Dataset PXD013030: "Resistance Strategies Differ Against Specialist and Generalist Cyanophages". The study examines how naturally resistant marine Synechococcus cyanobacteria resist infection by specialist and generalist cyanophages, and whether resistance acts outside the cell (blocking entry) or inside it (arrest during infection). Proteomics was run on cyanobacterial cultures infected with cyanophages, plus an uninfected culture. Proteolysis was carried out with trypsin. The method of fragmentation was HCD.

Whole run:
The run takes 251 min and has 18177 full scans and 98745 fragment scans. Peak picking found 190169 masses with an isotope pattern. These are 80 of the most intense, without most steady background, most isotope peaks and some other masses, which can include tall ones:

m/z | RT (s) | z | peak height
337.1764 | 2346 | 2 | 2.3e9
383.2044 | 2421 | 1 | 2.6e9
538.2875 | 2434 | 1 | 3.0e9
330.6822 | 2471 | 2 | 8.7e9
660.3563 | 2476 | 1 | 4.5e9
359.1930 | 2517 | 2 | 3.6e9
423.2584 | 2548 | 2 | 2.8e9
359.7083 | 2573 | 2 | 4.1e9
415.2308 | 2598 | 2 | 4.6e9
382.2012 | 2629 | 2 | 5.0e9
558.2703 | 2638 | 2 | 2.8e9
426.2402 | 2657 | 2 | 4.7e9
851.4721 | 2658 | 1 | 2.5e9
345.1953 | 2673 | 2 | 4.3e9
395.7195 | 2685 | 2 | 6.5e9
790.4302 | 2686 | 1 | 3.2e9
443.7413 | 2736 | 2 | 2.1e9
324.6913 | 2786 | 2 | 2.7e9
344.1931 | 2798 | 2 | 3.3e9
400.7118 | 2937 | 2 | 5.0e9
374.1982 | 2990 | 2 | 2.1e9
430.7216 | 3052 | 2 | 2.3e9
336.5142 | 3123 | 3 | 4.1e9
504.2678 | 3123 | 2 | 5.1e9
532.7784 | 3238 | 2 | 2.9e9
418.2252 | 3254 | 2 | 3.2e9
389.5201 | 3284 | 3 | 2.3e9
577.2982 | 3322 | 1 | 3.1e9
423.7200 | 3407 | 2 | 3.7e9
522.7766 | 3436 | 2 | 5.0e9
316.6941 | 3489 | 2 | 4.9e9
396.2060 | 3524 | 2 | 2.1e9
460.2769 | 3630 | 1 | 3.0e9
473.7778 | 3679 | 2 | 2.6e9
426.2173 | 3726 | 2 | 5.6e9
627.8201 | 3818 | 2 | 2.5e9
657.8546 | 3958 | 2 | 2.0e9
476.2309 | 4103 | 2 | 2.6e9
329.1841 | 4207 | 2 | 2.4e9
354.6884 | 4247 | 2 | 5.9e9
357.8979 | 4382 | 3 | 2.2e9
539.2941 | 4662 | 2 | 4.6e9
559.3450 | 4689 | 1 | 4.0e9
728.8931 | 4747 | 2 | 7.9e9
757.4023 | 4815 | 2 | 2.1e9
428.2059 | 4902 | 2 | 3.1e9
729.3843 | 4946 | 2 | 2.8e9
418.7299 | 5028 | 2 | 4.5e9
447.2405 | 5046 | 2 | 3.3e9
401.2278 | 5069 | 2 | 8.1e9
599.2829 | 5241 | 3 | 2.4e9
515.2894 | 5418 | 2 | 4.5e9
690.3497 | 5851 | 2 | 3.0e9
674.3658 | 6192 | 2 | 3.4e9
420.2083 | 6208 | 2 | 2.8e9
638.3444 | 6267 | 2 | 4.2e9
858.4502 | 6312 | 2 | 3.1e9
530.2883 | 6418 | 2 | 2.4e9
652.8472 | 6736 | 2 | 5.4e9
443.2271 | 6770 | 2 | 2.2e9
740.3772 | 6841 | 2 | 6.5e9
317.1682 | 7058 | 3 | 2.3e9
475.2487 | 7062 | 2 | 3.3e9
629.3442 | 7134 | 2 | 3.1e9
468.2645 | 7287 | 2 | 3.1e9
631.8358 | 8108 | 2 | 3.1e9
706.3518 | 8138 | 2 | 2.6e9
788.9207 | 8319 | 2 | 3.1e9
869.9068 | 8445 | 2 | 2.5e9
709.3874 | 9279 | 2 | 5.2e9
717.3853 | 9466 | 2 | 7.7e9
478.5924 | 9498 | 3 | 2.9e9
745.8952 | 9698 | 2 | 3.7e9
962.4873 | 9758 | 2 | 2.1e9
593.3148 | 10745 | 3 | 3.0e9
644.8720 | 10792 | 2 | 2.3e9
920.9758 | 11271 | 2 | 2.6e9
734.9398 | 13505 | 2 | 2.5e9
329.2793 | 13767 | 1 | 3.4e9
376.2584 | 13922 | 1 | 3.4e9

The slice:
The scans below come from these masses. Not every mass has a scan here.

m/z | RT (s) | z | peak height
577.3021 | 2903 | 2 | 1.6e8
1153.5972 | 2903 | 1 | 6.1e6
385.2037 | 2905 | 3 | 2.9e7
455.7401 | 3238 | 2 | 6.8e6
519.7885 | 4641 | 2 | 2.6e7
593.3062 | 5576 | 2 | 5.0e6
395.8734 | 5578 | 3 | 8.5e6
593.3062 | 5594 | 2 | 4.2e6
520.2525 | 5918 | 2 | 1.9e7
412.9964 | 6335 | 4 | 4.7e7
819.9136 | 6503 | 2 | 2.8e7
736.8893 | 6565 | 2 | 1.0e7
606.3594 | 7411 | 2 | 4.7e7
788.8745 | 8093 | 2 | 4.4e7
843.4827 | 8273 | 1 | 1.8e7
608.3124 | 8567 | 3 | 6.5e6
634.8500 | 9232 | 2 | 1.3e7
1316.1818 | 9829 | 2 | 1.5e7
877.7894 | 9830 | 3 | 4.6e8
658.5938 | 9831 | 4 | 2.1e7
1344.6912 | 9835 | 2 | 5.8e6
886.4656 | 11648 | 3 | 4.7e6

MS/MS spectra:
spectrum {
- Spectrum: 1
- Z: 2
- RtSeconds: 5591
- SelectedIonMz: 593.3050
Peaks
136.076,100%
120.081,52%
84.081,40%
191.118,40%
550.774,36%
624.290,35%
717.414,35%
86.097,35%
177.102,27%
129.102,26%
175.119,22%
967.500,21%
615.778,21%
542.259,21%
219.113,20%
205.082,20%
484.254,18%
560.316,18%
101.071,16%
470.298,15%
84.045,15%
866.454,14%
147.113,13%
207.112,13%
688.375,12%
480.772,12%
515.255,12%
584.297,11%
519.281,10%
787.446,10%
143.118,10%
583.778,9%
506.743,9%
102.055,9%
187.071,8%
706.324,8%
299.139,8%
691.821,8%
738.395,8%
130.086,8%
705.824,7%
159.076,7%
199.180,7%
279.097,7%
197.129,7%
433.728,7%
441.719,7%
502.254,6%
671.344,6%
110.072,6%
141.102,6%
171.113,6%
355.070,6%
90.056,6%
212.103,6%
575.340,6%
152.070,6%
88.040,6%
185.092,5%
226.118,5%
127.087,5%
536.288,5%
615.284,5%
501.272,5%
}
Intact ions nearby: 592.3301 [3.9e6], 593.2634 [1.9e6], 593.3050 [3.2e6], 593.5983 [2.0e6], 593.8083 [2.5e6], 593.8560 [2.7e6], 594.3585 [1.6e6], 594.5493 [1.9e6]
Ions assigned:
Imm-K-NH3	84.08
Imm-F	120.08
y1-H2O	129.10
y1-NH3	130.09
Imm-Y	136.08
y1	147.11
a2	191.12
b2	219.11
y7^2	433.73
y8^2	484.25
p-H2O^2	584.30
y5	738.40
y7	866.45
y8	967.50
Interpretation: AFTGAYWNKK, confident

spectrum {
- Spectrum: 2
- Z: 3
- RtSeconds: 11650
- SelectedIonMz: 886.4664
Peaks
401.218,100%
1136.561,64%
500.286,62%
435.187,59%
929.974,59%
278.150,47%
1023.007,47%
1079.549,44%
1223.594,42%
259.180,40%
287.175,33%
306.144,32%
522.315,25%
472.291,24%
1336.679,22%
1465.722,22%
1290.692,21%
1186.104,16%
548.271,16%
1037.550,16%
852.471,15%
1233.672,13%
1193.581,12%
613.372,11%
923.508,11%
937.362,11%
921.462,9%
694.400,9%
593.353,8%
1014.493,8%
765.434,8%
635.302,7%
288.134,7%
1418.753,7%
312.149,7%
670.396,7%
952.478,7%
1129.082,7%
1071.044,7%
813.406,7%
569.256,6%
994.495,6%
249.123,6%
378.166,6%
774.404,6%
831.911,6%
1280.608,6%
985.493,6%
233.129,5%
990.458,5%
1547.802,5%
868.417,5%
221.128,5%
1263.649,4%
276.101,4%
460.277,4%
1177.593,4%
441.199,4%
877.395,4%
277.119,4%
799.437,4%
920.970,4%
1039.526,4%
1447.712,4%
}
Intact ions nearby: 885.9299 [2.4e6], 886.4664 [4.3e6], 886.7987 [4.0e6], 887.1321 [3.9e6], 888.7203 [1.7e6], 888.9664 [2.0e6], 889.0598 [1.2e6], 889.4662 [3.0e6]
Ions assigned:
a2	259.18
b2	287.18
b3	401.22
int EPVD	441.20
a4	472.29
b4	500.29
y4	522.32
int PVDEQ	569.26
y5	593.35
b5	613.37
b6	670.40
y6	694.40
y7	765.43
y15^2	774.40
b7	799.44
y16^2	831.91
y8	852.47
y18-H2O^2	920.97
y18-NH3^2	921.46
y9	923.51
y18^2	929.97
y19-H2O^2	985.49
y19^2	994.50
y20-NH3^2	1014.49
y20^2	1023.01
y10	1037.55
y21-NH3^2	1071.04
y21^2	1079.55
y22^2	1129.08
y23-NH3^2	1177.59
y23^2	1186.10
y12	1233.67
y13	1290.69
y14	1418.75
y15	1547.80
Interpretation: [+26.0157]-IFNVLGEPVDEQGPVNASATAPIHR, probable

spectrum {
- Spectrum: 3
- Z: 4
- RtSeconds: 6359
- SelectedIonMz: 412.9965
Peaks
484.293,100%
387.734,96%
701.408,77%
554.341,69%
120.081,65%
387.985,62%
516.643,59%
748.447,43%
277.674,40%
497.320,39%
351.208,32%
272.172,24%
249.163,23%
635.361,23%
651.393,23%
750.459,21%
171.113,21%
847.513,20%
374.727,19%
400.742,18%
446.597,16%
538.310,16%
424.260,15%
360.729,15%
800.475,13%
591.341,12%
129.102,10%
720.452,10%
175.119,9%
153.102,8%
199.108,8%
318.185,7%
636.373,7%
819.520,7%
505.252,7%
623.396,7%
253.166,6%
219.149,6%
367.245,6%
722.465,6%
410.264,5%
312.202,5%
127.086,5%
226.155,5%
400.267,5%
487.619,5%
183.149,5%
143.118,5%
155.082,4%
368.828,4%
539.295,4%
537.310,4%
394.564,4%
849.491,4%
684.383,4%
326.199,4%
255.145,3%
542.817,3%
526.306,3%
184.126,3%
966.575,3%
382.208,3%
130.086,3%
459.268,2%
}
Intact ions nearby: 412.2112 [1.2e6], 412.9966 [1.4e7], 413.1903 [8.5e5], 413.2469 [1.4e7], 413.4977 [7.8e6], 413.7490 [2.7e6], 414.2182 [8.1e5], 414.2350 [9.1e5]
Ions assigned:
Imm-F	120.08
int PG-CO	127.09
int PG	155.08
a2	171.11
y1	175.12
b2	199.11
int PK	226.16
y4^2	249.16
y2-NH3	255.15
y2	272.17
y5^2	277.67
y6^2	351.21
int PLR	367.25
int PGGGI	382.21
y15^4	387.73
y15^4+i	387.99
y12^3	394.56
y3	400.27
y7^2	400.74
y13^3	446.60
y14^3	484.29
y4	497.32
y15^3	516.64
y5-NH3	537.31
y11^2	542.82
y5	554.34
y12^2	591.34
y6-NH3	684.38
y6	701.41
y7	800.48
b9	849.49
Interpretation: TPLRPGGGIVFGPKPR, confident

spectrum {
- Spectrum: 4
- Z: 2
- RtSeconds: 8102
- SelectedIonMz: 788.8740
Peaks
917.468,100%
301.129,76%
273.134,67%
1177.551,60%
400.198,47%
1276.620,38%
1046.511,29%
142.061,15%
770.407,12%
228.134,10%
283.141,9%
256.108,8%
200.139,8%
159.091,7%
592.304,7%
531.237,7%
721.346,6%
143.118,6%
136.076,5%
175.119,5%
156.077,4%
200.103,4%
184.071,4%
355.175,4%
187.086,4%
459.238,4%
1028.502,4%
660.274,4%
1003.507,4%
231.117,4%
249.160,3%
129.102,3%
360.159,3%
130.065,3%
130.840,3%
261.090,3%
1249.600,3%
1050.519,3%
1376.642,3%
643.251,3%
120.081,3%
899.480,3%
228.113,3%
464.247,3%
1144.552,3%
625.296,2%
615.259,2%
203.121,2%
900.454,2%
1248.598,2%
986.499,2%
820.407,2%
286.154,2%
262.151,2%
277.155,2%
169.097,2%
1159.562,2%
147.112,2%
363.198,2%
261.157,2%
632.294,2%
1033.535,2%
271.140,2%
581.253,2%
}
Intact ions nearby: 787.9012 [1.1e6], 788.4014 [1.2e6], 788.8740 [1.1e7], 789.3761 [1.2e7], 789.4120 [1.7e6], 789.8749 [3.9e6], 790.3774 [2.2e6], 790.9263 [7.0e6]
Ions assigned:
Imm-W	159.09
y1	175.12
int VM-CO	203.12
int VM	231.12
int ME	261.09
y2	262.15
a2	273.13
int WV	286.15
b2	301.13
int VME	360.16
y3	363.20
b3	400.20
y8^2	459.24
y4	464.25
b4	531.24
y5	592.30
y6	721.35
y8	917.47
y9-H2O	1028.50
y9	1046.51
y10	1177.55
y11	1276.62
Interpretation: [+57.0215]-GWVMEPVEQTTSR, likely

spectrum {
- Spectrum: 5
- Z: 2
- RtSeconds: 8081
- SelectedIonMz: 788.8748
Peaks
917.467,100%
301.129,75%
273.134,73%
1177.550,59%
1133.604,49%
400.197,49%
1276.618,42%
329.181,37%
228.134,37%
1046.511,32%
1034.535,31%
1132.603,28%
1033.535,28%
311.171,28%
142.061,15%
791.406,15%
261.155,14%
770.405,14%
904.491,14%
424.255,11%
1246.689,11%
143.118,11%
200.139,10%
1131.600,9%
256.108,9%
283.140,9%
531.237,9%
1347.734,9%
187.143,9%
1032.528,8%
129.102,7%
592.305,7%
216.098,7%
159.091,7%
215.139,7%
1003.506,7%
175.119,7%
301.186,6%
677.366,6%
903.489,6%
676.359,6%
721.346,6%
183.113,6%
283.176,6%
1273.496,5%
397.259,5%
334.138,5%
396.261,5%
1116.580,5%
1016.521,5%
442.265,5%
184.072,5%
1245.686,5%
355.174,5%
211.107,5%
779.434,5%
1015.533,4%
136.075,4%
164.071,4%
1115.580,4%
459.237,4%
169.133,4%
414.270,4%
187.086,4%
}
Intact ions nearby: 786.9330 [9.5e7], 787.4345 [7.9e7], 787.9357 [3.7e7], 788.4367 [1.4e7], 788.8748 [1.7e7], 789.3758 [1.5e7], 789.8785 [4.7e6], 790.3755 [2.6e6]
Ions assigned:
Imm-W	159.09
y1	175.12
a2	273.13
b2	301.13
b3	400.20
y8^2	459.24
b4	531.24
y5	592.31
y6	721.35
y8	917.47
y9	1046.51
y10	1177.55
y11	1276.62
Interpretation: [+57.0215]-GWVMEPVEQTTSR, likely

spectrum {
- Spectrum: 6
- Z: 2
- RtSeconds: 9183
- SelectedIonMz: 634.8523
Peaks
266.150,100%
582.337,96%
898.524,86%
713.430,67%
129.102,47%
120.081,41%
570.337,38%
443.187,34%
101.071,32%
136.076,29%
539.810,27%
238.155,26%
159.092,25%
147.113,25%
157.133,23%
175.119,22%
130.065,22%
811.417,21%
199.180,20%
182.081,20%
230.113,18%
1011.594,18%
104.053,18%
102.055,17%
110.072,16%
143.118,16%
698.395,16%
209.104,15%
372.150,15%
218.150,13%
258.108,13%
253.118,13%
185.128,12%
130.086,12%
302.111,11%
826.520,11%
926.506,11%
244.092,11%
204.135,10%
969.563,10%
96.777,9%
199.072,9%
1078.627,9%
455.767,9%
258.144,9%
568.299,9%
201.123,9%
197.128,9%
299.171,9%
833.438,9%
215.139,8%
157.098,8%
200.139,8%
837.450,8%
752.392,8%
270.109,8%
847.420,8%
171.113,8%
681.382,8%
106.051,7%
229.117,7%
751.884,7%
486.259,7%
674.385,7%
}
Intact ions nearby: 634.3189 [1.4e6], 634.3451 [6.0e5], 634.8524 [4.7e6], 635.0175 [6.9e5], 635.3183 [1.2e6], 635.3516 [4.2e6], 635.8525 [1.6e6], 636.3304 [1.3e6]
Ions assigned:
a1	101.07
Imm-E	102.06
y1	175.12
a2	230.11
b2	258.11
b3	372.15
b4	443.19
y7	713.43
y8	826.52
b8	837.45
y10	1011.59
Interpretation: [+57.0215]-AENALPAILSGR, possible / AE[+57.0215]NALPAILSGR, unlikely
The peaks do not settle the modification site.

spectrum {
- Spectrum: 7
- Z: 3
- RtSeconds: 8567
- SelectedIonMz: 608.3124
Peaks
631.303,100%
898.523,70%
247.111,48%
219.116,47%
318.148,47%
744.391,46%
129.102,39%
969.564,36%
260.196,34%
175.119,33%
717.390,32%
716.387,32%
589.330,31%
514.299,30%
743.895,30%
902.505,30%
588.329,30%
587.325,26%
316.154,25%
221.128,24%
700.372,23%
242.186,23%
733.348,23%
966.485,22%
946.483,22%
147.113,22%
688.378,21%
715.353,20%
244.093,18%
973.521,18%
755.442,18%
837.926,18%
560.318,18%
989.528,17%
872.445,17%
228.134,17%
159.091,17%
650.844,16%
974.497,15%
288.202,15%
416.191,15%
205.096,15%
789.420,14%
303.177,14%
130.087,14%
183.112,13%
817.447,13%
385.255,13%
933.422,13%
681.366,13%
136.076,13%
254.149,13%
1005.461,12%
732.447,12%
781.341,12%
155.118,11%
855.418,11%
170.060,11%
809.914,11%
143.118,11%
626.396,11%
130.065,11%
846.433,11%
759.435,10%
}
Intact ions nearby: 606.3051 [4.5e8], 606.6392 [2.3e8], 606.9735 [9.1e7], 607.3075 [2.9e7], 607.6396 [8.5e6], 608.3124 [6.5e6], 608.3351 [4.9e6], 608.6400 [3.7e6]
Ions assigned:
y1	175.12
b2	205.10
y2	288.20
y4	514.30
y11^2	650.84
y12^2	700.37
y13^2	743.90
y13^2+i	744.39
y15^2	837.93
Interpretation: FGMSVEVSTVRDPELR at M+1, probable

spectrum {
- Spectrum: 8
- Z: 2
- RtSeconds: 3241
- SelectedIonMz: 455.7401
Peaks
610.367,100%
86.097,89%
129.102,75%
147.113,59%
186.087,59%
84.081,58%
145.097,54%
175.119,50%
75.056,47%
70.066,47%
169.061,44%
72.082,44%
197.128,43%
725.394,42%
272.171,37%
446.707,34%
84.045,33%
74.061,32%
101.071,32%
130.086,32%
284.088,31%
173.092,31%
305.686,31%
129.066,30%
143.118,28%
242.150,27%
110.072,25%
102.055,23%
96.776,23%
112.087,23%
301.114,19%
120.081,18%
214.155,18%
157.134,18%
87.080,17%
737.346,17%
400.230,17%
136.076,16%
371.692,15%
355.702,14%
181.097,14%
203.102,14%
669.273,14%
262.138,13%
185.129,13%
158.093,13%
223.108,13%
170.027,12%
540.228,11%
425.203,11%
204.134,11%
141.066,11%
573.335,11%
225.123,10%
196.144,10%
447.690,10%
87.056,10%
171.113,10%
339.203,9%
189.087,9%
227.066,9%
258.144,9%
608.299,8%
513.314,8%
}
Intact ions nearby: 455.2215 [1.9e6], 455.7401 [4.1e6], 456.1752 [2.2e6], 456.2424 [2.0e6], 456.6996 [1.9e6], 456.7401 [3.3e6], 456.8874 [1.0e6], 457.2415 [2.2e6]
Ions assigned:
Imm-P	70.07
Imm-Q-NH3	84.05
Imm-L/I	86.10
Imm-Q	101.07
Imm-R-NH3	112.09
a2	158.09
b2-NH3	169.06
y1	175.12
b2	186.09
y2	272.17
b3-NH3	284.09
b3	301.11
y5^2	305.69
int PIQ	339.20
y3	400.23
y4	513.31
y5	610.37
y6	725.39
Interpretation: GQDPIQPR, confident

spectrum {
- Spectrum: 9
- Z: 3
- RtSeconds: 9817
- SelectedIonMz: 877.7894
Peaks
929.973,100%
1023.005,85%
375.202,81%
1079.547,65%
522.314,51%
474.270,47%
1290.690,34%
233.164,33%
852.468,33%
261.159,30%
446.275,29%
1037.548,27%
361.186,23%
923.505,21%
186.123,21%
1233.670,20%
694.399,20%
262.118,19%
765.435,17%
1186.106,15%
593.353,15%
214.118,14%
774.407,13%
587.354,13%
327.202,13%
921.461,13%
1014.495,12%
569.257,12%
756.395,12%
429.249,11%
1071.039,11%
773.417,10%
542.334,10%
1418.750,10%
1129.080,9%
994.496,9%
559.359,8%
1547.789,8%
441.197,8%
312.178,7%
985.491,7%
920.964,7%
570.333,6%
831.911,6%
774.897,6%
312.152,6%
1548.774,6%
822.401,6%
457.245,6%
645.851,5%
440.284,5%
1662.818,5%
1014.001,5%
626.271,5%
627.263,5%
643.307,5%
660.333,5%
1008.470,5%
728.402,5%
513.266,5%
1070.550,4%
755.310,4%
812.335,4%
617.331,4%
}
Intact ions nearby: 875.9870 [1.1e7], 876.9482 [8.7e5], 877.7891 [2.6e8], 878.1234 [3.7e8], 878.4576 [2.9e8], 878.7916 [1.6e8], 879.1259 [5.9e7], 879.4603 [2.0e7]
Against scan 2, this peptide measures about 26.03 Da lighter. Recurring here: scan 2's y15^2, y16^2, y18^2, y19^2, y20^2, y21^2, y22^2 and y23^2. Shifted by that mass: that scan's b5 to 587.35, b7 to 773.42.
Ions assigned:
int NV-CO	186.12
int NV	214.12
a2	233.16
b2	261.16
int FN	262.12
int PVD	312.15
y2	312.18
int NVL	327.20
int FNV	361.19
b3	375.20
int EPVD	441.20
a4	446.28
b4-NH3	457.25
b4	474.27
y4	522.31
a5	559.36
int PVDEQ	569.26
b5-NH3	570.33
b5	587.35
y5	593.35
y12^2	617.33
y13^2	645.85
y6	694.40
b7-NH3	756.40
y7	765.44
b7	773.42
y15^2	774.41
y16^2	831.91
y8	852.47
y18-H2O^2	920.96
y18-NH3^2	921.46
y9	923.51
y18^2	929.97
y19-H2O^2	985.49
y19^2	994.50
y20-H2O^2	1014.00
y20-NH3^2	1014.50
y20^2	1023.01
y10	1037.55
y21-H2O^2	1070.55
y21-NH3^2	1071.04
y21^2	1079.55
y22^2	1129.08
y23^2	1186.11
y12	1233.67
y13	1290.69
y14	1418.75
y15	1547.79
y16	1662.82
Interpretation: IFNVLGEPVDEQGPVNASATAPIHR, confident

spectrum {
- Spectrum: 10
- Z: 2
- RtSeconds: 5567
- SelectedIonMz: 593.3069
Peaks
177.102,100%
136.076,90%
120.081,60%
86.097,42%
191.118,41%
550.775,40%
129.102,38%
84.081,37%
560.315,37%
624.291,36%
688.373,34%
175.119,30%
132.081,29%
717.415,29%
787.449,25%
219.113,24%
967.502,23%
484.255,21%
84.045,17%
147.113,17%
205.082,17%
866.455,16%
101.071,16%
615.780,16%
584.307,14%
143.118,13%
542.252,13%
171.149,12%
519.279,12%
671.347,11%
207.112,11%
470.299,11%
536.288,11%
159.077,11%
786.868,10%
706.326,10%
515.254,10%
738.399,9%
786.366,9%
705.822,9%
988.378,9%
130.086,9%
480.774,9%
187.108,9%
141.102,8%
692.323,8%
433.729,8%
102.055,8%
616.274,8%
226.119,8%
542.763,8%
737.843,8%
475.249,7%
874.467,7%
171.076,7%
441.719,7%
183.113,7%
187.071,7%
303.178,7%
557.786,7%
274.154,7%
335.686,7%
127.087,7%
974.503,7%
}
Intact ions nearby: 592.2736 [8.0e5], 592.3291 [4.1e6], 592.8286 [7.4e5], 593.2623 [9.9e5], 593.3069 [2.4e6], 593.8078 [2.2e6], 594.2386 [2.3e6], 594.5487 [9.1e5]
The same precursor as scan 1 and at about the same time. Recurring here: scan 1's b2, y1, y5, y7, y7^2, y8 and y8^2.
Ions assigned:
Imm-K-NH3	84.08
Imm-F	120.08
y1-H2O	129.10
y1-NH3	130.09
Imm-Y	136.08
y1	147.11
a2	191.12
b2	219.11
y7^2	433.73
y8-H2O^2	475.25
y8^2	484.26
y9^2	557.79
p-H2O^2	584.31
y5	738.40
y7	866.46
y8	967.50
Interpretation: AFTGAYWNKK, confident

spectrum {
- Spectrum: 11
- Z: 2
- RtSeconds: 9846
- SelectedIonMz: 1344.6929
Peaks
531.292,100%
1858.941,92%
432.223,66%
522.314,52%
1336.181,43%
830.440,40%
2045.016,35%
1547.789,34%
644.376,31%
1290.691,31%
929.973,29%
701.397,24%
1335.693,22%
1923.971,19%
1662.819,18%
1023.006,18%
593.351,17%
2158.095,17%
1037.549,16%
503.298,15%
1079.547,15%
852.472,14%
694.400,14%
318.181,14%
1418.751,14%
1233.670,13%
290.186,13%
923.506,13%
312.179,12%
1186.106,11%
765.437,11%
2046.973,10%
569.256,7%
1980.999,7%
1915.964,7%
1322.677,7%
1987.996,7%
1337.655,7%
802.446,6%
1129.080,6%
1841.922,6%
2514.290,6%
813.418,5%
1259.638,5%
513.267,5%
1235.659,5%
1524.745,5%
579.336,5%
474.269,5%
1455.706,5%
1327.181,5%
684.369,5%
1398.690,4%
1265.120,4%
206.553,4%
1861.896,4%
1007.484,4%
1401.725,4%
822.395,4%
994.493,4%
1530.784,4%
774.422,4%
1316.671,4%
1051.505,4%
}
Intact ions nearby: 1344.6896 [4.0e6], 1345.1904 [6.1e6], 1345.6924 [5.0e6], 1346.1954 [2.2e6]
Against scan 9, this peptide measures about 57.02 Da heavier. The peaks in common include that scan's y15, y16, y18^2, y19^2, y20^2, y21^2, y22^2 and y23^2. Moved by the same mass: scan 9's b2 to 318.18, b3 to 432.22, b4 to 531.29, b5 to 644.38, b7 to 830.44.
Ions assigned:
a2	290.19
y2	312.18
b2	318.18
b3	432.22
int FNVL	474.27
a4	503.30
y4	522.31
b4	531.29
int PVDEQ	569.26
y5	593.35
b5	644.38
b6-NH3	684.37
y6	694.40
b6	701.40
y7	765.44
a7	802.45
b7-NH3	813.42
b7	830.44
y8	852.47
y9	923.51
y18^2	929.97
y19^2	994.49
y20^2	1023.01
y10	1037.55
y21^2	1079.55
y22^2	1129.08
y23^2	1186.11
y12	1233.67
y24^2	1259.64
y13	1290.69
p-H2O^2	1335.69
p-NH3^2	1336.18
b12	1398.69
y14-NH3	1401.73
y14	1418.75
b13	1455.71
y15	1547.79
y16	1662.82
y18-NH3	1841.92
y18	1858.94
y19	1988.00
y20	2045.02
y21	2158.10
Interpretation: [+57.0215]-IFNVLGEPVDEQGPVNASATAPIHR, probable

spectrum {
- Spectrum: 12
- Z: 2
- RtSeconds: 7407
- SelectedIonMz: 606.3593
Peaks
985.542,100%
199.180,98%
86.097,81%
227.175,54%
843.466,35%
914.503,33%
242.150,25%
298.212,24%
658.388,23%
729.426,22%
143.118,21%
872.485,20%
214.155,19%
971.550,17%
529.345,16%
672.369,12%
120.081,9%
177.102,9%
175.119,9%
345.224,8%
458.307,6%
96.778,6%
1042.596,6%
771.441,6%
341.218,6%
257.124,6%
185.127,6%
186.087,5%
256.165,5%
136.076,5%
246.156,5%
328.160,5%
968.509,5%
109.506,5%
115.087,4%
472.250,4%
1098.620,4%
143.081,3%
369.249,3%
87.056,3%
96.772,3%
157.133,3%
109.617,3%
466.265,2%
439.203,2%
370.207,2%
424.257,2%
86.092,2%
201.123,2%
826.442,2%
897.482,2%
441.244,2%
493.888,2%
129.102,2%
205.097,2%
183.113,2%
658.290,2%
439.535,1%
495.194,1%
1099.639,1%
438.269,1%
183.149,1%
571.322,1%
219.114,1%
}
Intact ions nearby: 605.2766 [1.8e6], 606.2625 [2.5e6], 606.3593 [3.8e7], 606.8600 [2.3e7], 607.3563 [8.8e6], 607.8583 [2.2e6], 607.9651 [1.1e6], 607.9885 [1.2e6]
Ions assigned:
Imm-L/I	86.10
Imm-N	87.06
int AA-CO	115.09
int AA	143.08
int IA-CO	157.13
y1	175.12
int IA	185.13
int AN	186.09
a2	199.18
b2	227.18
y2	246.16
int IAA	256.17
int AAN	257.12
b3	298.21
int AANA	328.16
y3	345.22
b4	369.25
int IAAN	370.21
y4	458.31
b5-NH3	466.27
y5	529.35
y6	658.39
y7	729.43
y8-NH3	826.44
y8	843.47
y9-NH3	897.48
y9	914.50
y10-NH3	968.51
y10	985.54
y11	1098.62
Interpretation: IIAANAEAIVAR, confident

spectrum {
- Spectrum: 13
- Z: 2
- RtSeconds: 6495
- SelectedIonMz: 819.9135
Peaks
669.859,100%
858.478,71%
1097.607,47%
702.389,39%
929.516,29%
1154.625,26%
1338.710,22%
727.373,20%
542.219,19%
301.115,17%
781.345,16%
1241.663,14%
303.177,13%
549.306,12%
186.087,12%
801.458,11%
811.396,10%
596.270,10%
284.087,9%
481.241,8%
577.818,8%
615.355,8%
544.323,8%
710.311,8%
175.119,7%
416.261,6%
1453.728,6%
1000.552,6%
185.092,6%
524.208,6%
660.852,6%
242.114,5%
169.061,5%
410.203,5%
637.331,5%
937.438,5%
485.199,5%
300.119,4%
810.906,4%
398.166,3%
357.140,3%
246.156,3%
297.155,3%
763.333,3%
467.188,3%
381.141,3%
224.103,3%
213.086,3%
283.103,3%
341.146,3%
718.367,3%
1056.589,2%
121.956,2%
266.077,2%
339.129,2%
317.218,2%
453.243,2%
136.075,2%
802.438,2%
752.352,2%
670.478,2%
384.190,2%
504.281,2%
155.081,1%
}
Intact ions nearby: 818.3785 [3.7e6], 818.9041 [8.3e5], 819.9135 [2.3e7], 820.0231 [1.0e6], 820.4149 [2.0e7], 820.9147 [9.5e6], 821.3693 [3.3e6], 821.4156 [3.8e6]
Ions assigned:
int GP	155.08
b2-NH3	169.06
y1	175.12
int PS	185.09
b2	186.09
int DP	213.09
int PSG-H2O	224.10
int PSG	242.11
y2	246.16
b3-H2O	283.10
b3-NH3	284.09
int GPAA	297.16
int DPS	300.12
b3	301.12
y3	303.18
int QDP	341.15
int DPSG	357.14
b4-NH3	381.14
b4	398.17
int PSGPA	410.20
y4	416.26
b5-H2O	467.19
int PSGPAA	481.24
b5	485.20
b6-H2O	524.21
b6	542.22
y5	544.32
y12^2	549.31
y13^2	577.82
y6	615.36
y15-H2O^2	660.85
y15^2	669.86
y7	702.39
b8	710.31
y16-H2O^2	718.37
y16^2	727.37
b9-H2O	763.33
b9	781.35
y8	801.46
p-H2O^2	810.91
p-NH3^2	811.40
y9	858.48
y10	929.52
b11	937.44
y11	1000.55
y12	1097.61
y13	1154.63
y14	1241.66
y15	1338.71
y16	1453.73
Interpretation: GQDPSGPAAGVSAQLGAR, confident

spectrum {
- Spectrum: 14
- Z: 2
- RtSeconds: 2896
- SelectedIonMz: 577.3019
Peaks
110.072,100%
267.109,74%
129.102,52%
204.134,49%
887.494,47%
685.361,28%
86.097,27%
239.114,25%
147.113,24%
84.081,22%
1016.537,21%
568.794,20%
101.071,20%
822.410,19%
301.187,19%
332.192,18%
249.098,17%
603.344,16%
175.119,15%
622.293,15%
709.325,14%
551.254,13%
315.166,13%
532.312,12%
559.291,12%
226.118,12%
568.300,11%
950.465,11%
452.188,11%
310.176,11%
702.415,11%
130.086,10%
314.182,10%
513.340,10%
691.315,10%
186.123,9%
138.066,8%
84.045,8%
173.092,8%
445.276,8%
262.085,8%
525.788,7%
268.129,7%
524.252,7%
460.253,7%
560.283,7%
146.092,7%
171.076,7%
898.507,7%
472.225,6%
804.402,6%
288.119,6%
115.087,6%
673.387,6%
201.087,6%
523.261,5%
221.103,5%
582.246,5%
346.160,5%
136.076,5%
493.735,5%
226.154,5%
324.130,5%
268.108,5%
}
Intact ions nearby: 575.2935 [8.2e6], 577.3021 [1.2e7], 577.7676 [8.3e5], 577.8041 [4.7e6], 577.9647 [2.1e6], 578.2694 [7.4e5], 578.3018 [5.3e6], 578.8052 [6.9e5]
Ions assigned:
Imm-E-H2O	84.05
Imm-K-NH3	84.08
Imm-L/I	86.10
Imm-Q	101.07
Imm-H	110.07
y1-H2O	129.10
y1-NH3	130.09
y1	147.11
y2-H2O	186.12
y2	204.13
a2	239.11
b2-H2O	249.10
b2	267.11
y3-H2O	314.18
y3-NH3	315.17
b3	324.13
y3	332.19
b7-H2O^2	346.16
y4	445.28
b4	452.19
a5	523.26
y5	532.31
b5	551.25
p-H2O^2	568.30
p-NH3^2	568.79
y6	603.34
b6	622.29
b7-H2O	691.32
y7	702.42
b7	709.33
b8-H2O	804.40
b8	822.41
y9	887.49
b9	950.47
y10	1016.54
Interpretation: HEGQVASLQGK, confident

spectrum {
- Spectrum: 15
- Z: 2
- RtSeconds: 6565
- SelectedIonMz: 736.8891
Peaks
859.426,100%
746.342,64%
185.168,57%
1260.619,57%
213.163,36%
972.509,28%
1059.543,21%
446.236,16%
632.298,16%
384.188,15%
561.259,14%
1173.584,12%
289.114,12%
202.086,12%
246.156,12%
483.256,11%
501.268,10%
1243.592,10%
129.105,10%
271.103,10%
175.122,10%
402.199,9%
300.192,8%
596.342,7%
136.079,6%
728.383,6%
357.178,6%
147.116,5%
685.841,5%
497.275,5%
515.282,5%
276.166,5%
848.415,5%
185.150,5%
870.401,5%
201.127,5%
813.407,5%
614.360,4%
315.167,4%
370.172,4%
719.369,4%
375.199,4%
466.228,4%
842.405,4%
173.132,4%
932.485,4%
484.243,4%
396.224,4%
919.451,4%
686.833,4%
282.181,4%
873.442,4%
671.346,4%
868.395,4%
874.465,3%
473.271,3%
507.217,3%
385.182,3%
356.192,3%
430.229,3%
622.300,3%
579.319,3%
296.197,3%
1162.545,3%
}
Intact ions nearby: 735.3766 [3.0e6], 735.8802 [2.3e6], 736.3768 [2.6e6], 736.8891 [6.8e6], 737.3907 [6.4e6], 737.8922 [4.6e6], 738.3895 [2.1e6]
Ions assigned:
y2	246.16
int SNS-H2O	271.10
b3-H2O	282.18
int SNS	289.11
b3	300.19
int NSI	315.17
y3	375.20
b4-H2O	396.22
int SNSI	402.20
y4	446.24
a5	473.27
b5-H2O	483.26
b5-NH3	484.24
b5	501.27
y5	561.26
b6-H2O	596.34
y12-NH3^2	622.30
y6	632.30
y13-H2O^2	671.35
p-NH3^2	728.38
y7	746.34
y8-NH3	842.41
y8	859.43
y9	972.51
y10	1059.54
y11	1173.58
y12-NH3	1243.59
y12	1260.62
Interpretation: IVSNSIINADAEAR, confident

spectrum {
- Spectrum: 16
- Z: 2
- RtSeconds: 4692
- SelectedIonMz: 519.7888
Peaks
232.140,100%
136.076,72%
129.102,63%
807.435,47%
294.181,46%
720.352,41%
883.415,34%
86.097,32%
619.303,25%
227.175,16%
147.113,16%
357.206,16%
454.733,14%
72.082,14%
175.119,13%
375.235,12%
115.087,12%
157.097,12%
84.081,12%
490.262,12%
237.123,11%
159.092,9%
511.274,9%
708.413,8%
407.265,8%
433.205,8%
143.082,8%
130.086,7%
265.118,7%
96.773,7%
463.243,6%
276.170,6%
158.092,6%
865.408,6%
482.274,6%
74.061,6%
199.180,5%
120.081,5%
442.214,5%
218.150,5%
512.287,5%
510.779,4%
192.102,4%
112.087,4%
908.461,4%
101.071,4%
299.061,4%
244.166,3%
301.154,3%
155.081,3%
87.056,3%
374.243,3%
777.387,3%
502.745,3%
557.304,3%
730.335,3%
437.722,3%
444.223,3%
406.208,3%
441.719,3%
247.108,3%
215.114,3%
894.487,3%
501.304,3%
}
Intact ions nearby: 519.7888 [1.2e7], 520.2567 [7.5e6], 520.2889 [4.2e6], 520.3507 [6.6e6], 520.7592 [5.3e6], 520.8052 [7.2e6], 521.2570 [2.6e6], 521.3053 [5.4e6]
Ions assigned: no ion series assigned
Interpretation: unknown

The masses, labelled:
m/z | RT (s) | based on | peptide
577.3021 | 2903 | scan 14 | HEGQVASLQGK
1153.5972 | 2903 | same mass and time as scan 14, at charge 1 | HEGQVASLQGK
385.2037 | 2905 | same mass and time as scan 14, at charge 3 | HEGQVASLQGK
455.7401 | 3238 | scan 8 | GQDPIQPR
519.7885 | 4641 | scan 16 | unassigned
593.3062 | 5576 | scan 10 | AFTGAYWNKK
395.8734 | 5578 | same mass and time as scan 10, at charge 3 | AFTGAYWNKK
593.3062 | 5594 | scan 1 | AFTGAYWNKK
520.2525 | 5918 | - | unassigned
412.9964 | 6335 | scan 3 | TPLRPGGGIVFGPKPR
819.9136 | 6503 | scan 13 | GQDPSGPAAGVSAQLGAR
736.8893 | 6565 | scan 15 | IVSNSIINADAEAR
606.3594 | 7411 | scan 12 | IIAANAEAIVAR
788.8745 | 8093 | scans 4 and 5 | [+57.0215]-GWVMEPVEQTTSR (uncertain)
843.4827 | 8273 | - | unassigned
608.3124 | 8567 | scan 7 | FGMSVEVSTVRDPELR at M+1
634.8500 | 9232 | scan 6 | [+57.0215]-AENALPAILSGR (uncertain)
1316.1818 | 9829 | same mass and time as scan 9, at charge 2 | IFNVLGEPVDEQGPVNASATAPIHR
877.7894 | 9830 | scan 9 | IFNVLGEPVDEQGPVNASATAPIHR
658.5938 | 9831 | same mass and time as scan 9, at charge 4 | IFNVLGEPVDEQGPVNASATAPIHR
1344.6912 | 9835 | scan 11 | [+57.0215]-IFNVLGEPVDEQGPVNASATAPIHR
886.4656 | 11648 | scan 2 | [+26.0157]-IFNVLGEPVDEQGPVNASATAPIHR